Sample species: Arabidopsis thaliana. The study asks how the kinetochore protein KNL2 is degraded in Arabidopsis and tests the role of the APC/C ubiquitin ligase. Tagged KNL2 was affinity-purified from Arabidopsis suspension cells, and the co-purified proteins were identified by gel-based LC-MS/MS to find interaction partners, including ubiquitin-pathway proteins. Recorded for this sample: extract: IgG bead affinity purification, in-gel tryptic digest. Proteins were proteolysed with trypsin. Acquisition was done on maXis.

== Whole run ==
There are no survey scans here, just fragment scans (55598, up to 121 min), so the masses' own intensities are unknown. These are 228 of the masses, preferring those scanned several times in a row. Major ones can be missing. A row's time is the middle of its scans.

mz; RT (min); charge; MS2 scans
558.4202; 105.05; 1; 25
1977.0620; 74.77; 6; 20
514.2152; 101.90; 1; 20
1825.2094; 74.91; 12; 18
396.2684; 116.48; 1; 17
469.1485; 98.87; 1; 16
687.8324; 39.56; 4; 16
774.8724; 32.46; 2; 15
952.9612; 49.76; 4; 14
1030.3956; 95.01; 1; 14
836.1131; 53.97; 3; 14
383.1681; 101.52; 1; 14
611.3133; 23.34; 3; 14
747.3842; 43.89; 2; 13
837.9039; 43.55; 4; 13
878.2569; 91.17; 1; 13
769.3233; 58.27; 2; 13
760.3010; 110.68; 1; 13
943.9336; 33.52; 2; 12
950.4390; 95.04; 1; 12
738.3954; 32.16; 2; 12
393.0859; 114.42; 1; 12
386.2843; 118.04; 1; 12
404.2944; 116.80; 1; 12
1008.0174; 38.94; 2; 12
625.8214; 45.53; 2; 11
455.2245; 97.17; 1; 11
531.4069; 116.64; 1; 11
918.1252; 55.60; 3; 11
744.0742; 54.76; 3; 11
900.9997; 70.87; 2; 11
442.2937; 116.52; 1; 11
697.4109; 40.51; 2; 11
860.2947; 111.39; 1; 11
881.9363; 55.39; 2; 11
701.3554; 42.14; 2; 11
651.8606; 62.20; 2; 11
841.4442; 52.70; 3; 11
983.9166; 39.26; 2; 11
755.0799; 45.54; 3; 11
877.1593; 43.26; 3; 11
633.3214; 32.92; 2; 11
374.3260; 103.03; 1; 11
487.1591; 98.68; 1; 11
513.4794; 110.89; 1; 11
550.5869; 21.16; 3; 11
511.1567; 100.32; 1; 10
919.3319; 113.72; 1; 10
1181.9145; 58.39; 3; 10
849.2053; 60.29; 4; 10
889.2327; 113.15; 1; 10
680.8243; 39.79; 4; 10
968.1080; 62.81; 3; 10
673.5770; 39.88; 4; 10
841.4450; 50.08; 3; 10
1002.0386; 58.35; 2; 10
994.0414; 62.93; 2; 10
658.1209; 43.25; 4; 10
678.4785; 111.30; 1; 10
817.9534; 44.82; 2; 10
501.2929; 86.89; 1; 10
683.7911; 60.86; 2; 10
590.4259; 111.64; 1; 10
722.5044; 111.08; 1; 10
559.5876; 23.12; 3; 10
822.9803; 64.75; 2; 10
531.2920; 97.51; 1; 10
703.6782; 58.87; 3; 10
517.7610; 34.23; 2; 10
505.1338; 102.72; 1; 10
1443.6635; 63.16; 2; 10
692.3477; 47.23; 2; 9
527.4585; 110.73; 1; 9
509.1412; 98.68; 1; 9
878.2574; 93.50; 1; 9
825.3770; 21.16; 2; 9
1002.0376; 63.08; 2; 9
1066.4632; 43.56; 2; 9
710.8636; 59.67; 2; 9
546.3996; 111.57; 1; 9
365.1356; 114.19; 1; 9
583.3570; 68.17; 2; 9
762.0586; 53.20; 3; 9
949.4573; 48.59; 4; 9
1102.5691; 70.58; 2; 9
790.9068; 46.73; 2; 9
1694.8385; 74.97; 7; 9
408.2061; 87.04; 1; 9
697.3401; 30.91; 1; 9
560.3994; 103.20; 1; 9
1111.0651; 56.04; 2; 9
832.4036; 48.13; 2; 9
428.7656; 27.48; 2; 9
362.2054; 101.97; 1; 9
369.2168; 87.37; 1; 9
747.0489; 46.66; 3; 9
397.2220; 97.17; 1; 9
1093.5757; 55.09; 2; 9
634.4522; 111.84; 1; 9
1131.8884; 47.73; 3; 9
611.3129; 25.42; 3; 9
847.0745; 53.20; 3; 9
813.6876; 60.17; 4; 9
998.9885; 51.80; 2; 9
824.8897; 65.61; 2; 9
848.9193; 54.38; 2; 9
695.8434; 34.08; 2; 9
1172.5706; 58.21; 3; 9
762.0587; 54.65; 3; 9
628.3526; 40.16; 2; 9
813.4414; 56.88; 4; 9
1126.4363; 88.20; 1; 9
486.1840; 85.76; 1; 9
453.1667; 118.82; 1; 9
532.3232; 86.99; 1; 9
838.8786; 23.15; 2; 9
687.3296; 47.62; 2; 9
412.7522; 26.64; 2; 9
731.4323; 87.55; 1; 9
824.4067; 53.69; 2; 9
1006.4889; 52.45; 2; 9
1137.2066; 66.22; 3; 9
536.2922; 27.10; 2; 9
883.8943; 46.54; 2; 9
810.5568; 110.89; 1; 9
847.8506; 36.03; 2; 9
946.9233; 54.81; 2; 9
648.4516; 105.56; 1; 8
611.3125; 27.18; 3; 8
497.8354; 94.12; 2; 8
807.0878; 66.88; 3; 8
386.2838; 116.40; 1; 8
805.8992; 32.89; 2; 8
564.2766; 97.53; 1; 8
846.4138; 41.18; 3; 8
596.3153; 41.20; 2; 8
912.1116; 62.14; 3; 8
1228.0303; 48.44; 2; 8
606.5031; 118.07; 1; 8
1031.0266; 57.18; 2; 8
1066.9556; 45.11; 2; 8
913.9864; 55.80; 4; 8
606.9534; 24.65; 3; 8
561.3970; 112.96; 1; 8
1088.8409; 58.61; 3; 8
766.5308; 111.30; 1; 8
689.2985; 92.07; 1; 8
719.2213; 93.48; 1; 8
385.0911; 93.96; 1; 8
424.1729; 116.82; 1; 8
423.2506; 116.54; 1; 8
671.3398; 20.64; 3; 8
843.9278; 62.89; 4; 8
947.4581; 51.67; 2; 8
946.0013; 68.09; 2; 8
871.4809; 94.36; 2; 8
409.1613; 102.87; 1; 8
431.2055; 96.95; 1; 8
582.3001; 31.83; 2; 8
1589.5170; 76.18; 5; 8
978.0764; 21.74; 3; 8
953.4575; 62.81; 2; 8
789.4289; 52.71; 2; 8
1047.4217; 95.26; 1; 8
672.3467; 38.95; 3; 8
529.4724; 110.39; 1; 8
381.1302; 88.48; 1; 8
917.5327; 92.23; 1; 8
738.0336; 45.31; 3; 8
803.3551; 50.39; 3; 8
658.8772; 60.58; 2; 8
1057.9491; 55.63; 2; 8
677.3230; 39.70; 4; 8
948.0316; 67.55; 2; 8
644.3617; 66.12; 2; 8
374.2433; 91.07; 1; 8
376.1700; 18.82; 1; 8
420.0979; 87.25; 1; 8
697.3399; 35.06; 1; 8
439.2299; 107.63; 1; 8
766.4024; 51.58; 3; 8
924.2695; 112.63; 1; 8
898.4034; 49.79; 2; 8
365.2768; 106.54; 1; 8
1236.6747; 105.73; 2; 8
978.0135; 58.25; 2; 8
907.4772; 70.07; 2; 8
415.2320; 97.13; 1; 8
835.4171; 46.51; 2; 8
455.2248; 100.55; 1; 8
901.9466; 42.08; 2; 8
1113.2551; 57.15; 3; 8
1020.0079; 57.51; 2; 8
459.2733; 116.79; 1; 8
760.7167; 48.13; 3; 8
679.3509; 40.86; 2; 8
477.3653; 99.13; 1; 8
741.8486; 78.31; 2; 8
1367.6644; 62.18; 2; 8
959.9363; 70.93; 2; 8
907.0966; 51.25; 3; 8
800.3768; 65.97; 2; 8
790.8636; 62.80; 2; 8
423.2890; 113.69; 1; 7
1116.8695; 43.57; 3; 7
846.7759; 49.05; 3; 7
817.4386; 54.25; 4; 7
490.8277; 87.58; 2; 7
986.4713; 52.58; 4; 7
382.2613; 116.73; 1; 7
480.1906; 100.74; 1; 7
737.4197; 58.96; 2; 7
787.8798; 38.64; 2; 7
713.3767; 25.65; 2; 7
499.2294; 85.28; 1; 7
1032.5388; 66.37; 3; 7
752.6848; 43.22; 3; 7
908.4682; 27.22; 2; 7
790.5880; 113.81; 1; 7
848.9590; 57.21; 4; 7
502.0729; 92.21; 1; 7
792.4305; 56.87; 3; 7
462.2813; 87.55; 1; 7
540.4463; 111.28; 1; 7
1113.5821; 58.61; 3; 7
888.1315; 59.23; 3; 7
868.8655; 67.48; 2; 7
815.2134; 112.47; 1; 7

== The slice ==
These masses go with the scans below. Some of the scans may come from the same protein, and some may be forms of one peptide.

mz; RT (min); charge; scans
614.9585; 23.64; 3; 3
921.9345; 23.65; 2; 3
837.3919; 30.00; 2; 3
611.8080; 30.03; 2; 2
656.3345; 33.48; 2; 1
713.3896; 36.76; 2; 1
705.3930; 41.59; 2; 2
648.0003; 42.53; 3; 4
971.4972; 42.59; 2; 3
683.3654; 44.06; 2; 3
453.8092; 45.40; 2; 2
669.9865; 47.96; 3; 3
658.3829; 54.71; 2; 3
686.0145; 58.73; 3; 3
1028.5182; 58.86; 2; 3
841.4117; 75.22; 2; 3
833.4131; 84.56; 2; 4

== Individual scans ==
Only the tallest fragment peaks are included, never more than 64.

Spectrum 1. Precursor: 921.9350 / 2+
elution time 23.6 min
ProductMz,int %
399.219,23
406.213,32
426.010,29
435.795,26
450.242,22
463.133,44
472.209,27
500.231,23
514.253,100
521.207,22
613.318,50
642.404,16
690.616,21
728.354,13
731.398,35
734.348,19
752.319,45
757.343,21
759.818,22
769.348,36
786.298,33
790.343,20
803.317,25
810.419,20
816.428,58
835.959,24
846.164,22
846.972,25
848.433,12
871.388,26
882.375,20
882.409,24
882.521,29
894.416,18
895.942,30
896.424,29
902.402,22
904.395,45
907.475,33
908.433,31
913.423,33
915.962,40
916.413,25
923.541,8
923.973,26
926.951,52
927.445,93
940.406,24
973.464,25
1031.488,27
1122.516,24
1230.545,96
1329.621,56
Peak annotations: 514.253: b5 | 1230.545: y12 | 1329.621: y13 | 613.318: b6 | 913.423: parent-NH3(2+) | 406.213: y3 | 1122.516: b12 | 790.343: b16-H2O(2+)
Peptide matches:
#1 IVDDAVSGGGNHESVC[Carbamidomethyl]VK (confidence 60%)

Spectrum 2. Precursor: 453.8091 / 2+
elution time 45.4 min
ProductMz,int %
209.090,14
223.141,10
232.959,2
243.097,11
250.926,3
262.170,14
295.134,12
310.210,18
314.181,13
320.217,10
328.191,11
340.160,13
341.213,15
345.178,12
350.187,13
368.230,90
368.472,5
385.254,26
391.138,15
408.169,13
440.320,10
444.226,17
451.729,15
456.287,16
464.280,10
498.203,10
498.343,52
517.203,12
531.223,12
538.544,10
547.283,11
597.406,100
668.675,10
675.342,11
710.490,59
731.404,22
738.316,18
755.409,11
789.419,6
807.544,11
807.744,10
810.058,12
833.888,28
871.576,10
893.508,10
Peak annotations: 597.406: y5 | 368.230: y3-NH3 | 710.490: y6 | 498.343: y4 | 385.254: y3 | 310.210: b3 | 807.544: y7
Peptide matches:
#1 VPIVLPLR (confidence 99%)

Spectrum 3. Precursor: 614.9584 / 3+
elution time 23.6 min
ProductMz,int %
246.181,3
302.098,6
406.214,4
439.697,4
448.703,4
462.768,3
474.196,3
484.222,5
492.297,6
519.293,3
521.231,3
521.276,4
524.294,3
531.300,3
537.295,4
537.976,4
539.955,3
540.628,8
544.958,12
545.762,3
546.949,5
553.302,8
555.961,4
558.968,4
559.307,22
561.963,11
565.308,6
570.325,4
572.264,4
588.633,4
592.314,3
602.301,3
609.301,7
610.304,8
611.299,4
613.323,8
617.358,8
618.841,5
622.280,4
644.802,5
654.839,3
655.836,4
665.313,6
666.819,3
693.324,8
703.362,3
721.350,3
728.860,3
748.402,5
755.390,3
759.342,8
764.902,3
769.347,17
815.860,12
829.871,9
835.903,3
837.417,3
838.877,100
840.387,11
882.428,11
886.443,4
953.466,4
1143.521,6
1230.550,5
Peak annotations: 815.860: y16(2+) | 613.323: b6 | 665.313: y13(2+) | 1143.521: y11 | 1230.550: y12 | 572.264: y11(2+) | 406.214: y3 | 246.181: y2 | 721.350: y6 | 592.314: y5
Peptide matches:
#1 IVDDAVSGGGNHESVC[Carbamidomethyl]VK (confidence 90%)

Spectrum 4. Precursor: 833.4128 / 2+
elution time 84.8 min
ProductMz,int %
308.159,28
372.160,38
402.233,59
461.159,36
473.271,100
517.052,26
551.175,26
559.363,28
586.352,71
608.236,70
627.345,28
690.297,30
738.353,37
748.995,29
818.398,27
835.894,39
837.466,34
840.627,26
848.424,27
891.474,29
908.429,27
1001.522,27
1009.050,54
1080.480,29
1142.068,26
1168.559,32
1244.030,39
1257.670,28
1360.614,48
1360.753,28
Peak annotations: 473.271: y5 | 586.352: y6 | 608.236: b5 | 402.233: y4 | 1080.480: b9
Peptide matches:
#1 DMVDFMDLLLAPASK (confidence 90%)

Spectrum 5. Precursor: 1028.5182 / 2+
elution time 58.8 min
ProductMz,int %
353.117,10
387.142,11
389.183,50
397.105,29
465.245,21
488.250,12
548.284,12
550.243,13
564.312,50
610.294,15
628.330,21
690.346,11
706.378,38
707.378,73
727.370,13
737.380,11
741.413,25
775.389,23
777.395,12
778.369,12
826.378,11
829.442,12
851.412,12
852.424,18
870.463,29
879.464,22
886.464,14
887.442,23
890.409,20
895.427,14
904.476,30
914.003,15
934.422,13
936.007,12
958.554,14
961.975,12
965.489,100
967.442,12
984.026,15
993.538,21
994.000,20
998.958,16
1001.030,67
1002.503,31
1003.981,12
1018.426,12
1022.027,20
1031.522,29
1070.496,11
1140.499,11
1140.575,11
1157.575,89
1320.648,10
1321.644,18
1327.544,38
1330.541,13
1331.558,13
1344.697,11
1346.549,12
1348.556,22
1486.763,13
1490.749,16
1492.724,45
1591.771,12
Peak annotations: 564.312: b5 | 1492.724: y14 | 465.245: b4 | 1591.771: y15 | 967.442: y9
Peptide matches:
#1 DLHVVPVESIFGSDSLDAR (confidence 60%)

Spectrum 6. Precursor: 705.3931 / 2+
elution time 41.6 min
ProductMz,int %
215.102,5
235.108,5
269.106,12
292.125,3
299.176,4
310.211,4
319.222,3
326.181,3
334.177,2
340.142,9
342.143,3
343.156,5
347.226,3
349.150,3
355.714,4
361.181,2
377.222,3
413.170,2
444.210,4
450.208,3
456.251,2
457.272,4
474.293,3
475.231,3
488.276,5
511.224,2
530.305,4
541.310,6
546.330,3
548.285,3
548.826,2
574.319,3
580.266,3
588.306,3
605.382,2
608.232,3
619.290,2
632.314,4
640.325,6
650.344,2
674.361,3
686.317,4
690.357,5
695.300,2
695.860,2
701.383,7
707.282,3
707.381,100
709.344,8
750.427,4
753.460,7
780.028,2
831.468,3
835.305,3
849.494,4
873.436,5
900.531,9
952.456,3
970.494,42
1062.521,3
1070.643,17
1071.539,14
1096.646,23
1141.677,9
Peak annotations: 1070.643: y10 | 269.106: b2 | 1141.677: y11 | 340.142: b3 | 347.226: y3
Peptide matches:
#1 MHAPVLVLSDSLK (confidence 90%)

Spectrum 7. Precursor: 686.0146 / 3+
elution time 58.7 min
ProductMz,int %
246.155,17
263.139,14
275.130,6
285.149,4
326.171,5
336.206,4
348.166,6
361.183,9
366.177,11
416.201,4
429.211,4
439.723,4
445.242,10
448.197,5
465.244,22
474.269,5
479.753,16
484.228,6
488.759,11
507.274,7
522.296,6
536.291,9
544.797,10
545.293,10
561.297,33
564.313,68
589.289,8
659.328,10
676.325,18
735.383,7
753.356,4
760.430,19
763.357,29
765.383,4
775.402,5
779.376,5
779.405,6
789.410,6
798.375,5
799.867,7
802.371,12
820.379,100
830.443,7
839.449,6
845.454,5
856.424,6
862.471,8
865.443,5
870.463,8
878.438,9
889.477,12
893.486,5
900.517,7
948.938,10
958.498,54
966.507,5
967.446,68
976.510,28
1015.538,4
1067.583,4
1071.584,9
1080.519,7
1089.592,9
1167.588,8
Peak annotations: 820.379: y8 | 564.313: b5 | 967.446: y9 | 958.498: b9-H2O | 561.297: y5 | 763.357: y7 | 976.510: b9 | 465.244: b4 | 760.430: b7 | 676.325: y6 | 246.155: y2 | 479.753: b9-H2O(2+) | 889.477: b8 | 802.371: y8-H2O | 366.177: b3 | 488.759: b9(2+) | 445.242: b8(2+) | 545.293: b10(2+) | 536.291: b10-H2O(2+) | 361.183: y3 | 1089.592: b10 | 1071.584: b10-H2O | 1080.519: y10 | 348.166: b3-H2O | 484.228: y9(2+) | 474.269: y4 | 326.171: internal PVE
Peptide matches:
#1 DLHVVPVESIFGSDSLDAR (confidence 99%)

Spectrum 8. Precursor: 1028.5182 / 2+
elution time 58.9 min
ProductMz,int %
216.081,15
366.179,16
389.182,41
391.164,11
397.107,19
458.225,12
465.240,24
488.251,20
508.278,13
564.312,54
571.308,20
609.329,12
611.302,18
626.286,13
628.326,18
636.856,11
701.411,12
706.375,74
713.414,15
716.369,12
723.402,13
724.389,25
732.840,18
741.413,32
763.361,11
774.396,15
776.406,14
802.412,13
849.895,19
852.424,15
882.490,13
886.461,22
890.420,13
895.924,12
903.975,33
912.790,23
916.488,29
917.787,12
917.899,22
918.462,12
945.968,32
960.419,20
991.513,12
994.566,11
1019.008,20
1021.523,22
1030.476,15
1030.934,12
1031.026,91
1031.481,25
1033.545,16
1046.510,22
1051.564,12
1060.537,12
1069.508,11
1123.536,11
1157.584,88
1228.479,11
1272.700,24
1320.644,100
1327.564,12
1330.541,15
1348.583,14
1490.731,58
Same neutral mass as scan 7, in a different charge state and at about the same time. Recurring here: scan 7's b3, b4, b5 and y7.
Peak annotations: 564.312: b5 | 465.240: b4 | 366.179: b3 | 763.361: y7
Peptide matches:
#1 DLHVVPVESIFGSDSLDAR (confidence 60%)

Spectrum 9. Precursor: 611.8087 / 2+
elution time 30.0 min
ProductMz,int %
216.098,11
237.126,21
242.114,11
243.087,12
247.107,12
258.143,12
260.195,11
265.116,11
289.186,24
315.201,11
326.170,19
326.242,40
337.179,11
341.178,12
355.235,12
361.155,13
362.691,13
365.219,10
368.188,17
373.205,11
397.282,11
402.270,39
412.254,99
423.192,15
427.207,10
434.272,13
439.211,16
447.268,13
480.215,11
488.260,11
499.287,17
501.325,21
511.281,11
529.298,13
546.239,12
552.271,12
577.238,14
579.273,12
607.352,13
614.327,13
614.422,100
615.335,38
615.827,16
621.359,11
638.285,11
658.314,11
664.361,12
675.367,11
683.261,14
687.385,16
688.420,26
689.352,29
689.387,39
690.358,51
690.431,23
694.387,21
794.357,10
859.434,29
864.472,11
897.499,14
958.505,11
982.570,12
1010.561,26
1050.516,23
Peak annotations: 412.254: y4 | 859.434: y8 | 237.126: a2 | 499.287: y5 | 247.107: b2-H2O | 315.201: y3 | 265.116: b2 | 958.505: y9
Peptide matches:
#1 YTVSC[Carbamidomethyl]LSPPAK (confidence 99%)

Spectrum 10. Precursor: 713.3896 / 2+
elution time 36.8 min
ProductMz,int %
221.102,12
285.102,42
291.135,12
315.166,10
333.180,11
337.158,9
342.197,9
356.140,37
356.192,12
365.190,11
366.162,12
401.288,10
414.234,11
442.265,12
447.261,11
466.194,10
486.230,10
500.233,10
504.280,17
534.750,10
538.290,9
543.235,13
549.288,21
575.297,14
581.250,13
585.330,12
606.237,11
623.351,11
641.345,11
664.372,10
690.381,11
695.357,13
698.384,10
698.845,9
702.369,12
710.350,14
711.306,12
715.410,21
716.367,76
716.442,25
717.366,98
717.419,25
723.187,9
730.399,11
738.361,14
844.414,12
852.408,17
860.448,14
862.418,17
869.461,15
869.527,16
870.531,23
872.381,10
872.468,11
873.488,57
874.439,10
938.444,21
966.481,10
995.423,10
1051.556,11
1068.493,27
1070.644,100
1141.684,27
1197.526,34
Compared with scan 6, the neutral mass is about 15.99 Da heavier. The peaks in common include that scan's y10 and y11. Shifted by that mass: that scan's b2 to 285.102, b3 to 356.140.
Peak annotations: 1070.644: y10 | 285.102: b2 | 356.140: b3 | 1141.684: y11 | 549.288: y5 | 221.102: b2-CH4SO | 333.180: b6(2+)
Peptide matches:
#1 M[Oxidation]HAPVLVLSDSLK (confidence 90%)

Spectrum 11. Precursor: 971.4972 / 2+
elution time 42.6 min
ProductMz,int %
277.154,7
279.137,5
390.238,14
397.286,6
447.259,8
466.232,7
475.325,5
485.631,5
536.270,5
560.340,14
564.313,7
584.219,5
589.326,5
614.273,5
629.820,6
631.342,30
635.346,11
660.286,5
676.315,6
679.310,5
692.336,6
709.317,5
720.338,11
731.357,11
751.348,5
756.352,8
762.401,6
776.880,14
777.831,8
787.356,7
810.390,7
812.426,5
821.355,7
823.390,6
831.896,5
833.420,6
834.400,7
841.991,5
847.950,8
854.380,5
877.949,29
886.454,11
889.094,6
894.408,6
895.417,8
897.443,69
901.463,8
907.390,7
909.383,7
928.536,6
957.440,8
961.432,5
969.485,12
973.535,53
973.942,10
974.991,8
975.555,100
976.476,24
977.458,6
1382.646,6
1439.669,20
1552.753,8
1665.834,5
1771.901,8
Peak annotations: 1439.669: y13 | 560.340: b5 | 776.880: y14(2+) | 390.238: b3 | 720.338: y13(2+) | 1552.753: y14 | 277.154: b2 | 1382.646: y12 | 833.420: y15(2+) | 1665.834: y15
Peptide matches:
#1 YLLLGPDQDLNHSEISK (confidence 90%)

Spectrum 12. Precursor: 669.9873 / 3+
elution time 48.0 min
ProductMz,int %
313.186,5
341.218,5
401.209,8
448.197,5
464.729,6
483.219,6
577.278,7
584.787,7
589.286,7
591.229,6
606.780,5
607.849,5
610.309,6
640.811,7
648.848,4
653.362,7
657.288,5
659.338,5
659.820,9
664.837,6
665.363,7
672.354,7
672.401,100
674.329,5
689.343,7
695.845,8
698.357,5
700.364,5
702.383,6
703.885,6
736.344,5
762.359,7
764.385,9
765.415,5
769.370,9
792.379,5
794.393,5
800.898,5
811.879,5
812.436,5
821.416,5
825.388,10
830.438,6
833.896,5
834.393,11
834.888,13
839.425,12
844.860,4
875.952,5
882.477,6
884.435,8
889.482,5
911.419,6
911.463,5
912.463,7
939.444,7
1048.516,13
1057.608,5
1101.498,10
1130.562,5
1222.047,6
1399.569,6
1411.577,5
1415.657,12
Peak annotations: 1048.516: y8 | 825.388: y13-NH3(2+) | 764.385: y6 | 769.370: y12(2+) | 695.845: y11(2+) | 401.209: y3 | 911.463: y7 | 659.338: y5-H2O | 833.896: y13(2+) | 657.288: b12-H2O(2+) | 1130.562: y9-NH3
Peptide matches:
#1 GGNIEFENVHFSYLPER (confidence 90%)

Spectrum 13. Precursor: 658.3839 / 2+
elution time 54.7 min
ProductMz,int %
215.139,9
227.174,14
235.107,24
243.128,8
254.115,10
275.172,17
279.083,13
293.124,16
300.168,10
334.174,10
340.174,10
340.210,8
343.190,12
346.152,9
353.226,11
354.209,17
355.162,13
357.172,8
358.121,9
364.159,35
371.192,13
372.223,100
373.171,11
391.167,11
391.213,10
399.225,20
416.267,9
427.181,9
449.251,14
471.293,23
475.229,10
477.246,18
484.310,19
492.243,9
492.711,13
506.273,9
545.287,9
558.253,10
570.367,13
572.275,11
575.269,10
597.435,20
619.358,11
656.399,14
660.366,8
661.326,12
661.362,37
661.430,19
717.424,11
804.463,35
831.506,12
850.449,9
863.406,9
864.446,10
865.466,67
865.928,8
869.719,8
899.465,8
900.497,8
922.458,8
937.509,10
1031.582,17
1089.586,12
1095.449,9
Peak annotations: 372.223: y4 | 804.463: y8 | 471.293: y5 | 399.225: b4 | 275.172: y3 | 227.174: b2 | 570.367: y6 | 1089.586: y11 | 717.424: y7 | 373.171: internal DGIS | 334.174: internal SFV
Peptide matches:
#1 ILDGISFVVPAGK (confidence 99%)

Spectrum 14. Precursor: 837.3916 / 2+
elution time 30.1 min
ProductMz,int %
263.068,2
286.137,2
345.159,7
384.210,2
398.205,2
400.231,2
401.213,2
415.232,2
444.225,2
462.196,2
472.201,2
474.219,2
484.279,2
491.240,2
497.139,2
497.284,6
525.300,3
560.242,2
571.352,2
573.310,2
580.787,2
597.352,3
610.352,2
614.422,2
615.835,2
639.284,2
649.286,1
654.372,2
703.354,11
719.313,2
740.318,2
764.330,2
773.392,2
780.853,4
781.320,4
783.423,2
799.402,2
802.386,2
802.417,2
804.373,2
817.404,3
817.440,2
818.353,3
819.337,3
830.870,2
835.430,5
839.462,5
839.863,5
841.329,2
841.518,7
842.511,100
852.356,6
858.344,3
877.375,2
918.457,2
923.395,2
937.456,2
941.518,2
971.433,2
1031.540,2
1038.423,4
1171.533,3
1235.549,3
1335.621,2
Peak annotations: 703.354: y6 | 780.853: y14(2+) | 971.433: b9 | 802.417: y7 | 740.318: b7-H2O
Peptide matches:
#1 IPETDDSNVPMATQR (confidence 60%)

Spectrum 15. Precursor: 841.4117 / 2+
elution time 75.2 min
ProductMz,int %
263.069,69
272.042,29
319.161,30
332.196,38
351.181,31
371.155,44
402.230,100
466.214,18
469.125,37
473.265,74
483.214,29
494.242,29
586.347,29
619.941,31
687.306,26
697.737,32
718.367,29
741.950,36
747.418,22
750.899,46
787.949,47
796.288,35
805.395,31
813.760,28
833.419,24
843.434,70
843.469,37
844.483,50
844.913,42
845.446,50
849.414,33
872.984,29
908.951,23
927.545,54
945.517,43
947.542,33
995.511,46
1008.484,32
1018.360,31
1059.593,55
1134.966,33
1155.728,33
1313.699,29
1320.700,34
Compared with scan 4, this peptide measures about 16.00 Da heavier. Recurring here: that scan's y4, y5 and y6.
Peak annotations: 402.230: y4 | 473.265: y5 | 927.545: y9 | 586.347: y6 | 718.367: y13(2+)
Peptide matches:
#1 DMVDFM[Oxidation]DLLLAPASK (confidence 60%)
#2 DM[Oxidation]VDFMDLLLAPASK (confidence 30%)
The site of the modification is ambiguous.

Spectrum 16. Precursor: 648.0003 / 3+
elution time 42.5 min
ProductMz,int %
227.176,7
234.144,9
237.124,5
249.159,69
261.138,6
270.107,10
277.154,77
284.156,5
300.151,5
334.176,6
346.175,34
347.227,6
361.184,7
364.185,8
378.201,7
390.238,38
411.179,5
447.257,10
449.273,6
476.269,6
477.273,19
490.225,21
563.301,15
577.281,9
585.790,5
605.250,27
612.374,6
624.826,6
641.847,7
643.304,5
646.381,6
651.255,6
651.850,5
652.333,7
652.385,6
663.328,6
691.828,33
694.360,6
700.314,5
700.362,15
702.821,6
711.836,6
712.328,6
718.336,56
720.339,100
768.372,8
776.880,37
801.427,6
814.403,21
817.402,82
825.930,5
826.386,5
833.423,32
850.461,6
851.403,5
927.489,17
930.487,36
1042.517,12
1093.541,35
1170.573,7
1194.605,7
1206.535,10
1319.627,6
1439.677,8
Same neutral mass as scan 11, at another charge and at about the same time. Shared peaks include scan 11's b2, b3, y13, y13(2+), y14(2+) and y15(2+).
Peak annotations: 720.339: y13(2+) | 277.154: b2 | 249.159: a2 | 390.238: b3 | 776.880: y14(2+) | 691.828: y12(2+) | 833.423: y15(2+) | 814.403: y7 | 927.489: y8 | 700.362: y6 | 563.301: y5 | 1042.517: y9 | 270.107: internal GPD | 577.281: y10-NH3(2+) | 234.144: y2 | 1439.677: y13 | 768.372: y14-NH3(2+) | 227.176: internal LL | 1170.573: y10 | 347.227: y3 | 711.836: y13-NH3(2+) | 476.269: y4 | 643.304: y11(2+) | 585.790: y10(2+)
Peptide matches:
#1 YLLLGPDQDLNHSEISK (confidence 99%)

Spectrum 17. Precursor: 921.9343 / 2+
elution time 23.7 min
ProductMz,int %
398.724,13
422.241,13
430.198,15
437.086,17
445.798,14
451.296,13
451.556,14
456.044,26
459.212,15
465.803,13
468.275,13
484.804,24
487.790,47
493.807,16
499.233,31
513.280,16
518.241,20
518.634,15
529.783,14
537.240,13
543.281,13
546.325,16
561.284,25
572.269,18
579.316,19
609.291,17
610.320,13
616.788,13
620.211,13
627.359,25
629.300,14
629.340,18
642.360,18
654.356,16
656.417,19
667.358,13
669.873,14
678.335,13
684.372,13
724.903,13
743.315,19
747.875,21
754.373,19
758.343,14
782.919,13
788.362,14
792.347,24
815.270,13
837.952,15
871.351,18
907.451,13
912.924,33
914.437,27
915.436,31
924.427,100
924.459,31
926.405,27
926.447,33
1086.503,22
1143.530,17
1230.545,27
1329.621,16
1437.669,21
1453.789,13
The same neutral mass as scan 3, in a different charge state and at about the same time. Shared peaks include that scan's y11, y11(2+) and y12.
Peak annotations: 912.924: parent-H2O(2+) | 1230.545: y12 | 1086.503: y10 | 1437.669: b15 | 572.269: y11(2+) | 1143.530: y11 | 1329.621: y13 | 758.343: y15(2+)
Peptide matches:
#1 IVDDAVSGGGNHESVC[Carbamidomethyl]VK (confidence 90%)

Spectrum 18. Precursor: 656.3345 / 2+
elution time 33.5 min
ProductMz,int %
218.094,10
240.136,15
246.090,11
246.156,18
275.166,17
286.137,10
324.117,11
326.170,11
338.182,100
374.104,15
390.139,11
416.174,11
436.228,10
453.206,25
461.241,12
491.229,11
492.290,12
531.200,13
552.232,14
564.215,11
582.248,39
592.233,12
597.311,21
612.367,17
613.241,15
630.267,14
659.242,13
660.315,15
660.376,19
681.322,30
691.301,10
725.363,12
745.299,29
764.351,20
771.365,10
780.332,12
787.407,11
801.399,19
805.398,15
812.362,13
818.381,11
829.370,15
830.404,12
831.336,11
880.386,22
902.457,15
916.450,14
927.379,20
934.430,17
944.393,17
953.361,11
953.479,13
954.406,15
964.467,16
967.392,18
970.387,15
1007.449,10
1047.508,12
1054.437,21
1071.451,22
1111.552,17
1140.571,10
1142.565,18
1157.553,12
Peak annotations: 597.311: y5 | 246.156: y2 | 1111.552: y10 | 953.479: y8 | 725.363: y6
Peptide matches:
#1 SLSADIQHVDAR (confidence 75%)

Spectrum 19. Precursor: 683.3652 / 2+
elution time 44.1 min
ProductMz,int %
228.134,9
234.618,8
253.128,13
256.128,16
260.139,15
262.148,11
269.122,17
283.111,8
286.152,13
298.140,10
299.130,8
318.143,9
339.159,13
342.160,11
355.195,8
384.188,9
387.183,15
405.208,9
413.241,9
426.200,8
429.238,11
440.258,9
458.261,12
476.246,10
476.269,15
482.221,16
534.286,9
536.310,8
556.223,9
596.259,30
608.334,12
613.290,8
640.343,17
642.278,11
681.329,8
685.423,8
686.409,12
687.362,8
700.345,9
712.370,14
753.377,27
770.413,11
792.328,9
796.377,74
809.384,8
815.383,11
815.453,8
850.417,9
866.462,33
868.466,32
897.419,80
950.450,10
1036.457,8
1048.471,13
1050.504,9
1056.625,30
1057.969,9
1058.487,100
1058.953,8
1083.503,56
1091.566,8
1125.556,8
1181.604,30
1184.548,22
Peak annotations: 866.462: y7 | 1181.604: y10 | 753.377: y6 | 387.183: b4 | 476.269: y4 | 458.261: y4-H2O
Peptide matches:
#1 AIDSLINYETVK (confidence 90%)

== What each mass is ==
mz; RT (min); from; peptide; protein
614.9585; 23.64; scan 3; IVDDAVSGGGNHESVC[Carbamidomethyl]VK; CTU2
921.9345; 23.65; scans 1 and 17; IVDDAVSGGGNHESVC[Carbamidomethyl]VK; CTU2
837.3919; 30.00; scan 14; IPETDDSNVPMATQR (uncertain); CTU2, if the peptide is right
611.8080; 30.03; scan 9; YTVSC[Carbamidomethyl]LSPPAK; CTU2
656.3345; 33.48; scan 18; SLSADIQHVDAR (uncertain); CTU2, if the peptide is right
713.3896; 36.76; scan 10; M[Oxidation]HAPVLVLSDSLK; CCT3
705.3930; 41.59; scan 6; MHAPVLVLSDSLK; CCT3
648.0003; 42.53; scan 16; YLLLGPDQDLNHSEISK; Pyridine nucleotide-disulfide oxidoreductase domain-containing protein 2 (A0A654G9F4)
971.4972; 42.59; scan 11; YLLLGPDQDLNHSEISK; Pyridine nucleotide-disulfide oxidoreductase domain-containing protein 2 (A0A654G9F4)
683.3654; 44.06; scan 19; AIDSLINYETVK; ABCB25 (or a close relative)
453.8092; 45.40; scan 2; VPIVLPLR; CTU2
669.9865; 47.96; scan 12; GGNIEFENVHFSYLPER; ABCB25
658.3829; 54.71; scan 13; ILDGISFVVPAGK; ABCB25
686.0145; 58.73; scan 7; DLHVVPVESIFGSDSLDAR; CTU2
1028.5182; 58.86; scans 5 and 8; DLHVVPVESIFGSDSLDAR (uncertain); CTU2, if the peptide is right
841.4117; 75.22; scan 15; DMVDFM[Oxidation]DLLLAPASK (site uncertain); Pyridine nucleotide-disulfide oxidoreductase domain-containing protein 2 (A0A654G9F4)
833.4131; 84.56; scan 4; DMVDFMDLLLAPASK; Pyridine nucleotide-disulfide oxidoreductase domain-containing protein 2 (A0A654G9F4)

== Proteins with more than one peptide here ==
- Scans 2, 3, 7, 9 and 17: 4 peptides of Cytoplasmic tRNA 2-thiolation protein 2 (CTU2, O65628). These scans cover residues 23-40, 156-185 and 263-270 of its 458 residues. Scans 1, 5, 8, 14 and 18 may belong here too.
- Scans 4, 11, 15 and 16: 2 peptides of Pyridine nucleotide-disulfide oxidoreductase domain-containing protein 2 (AN1_LOCUS25204, A0A654G9F4). These scans cover residues 106-122 and 191-205 of its 556 residues.
- Scans 12, 13 and 19: 3 peptides of ABC transporter B family member 25, mitochondrial (ABCB25, Q9LVM1). These scans cover residues 342-353, 476-492 and 494-506 of its 728 residues. 1 of the peptides could also come from a close relative.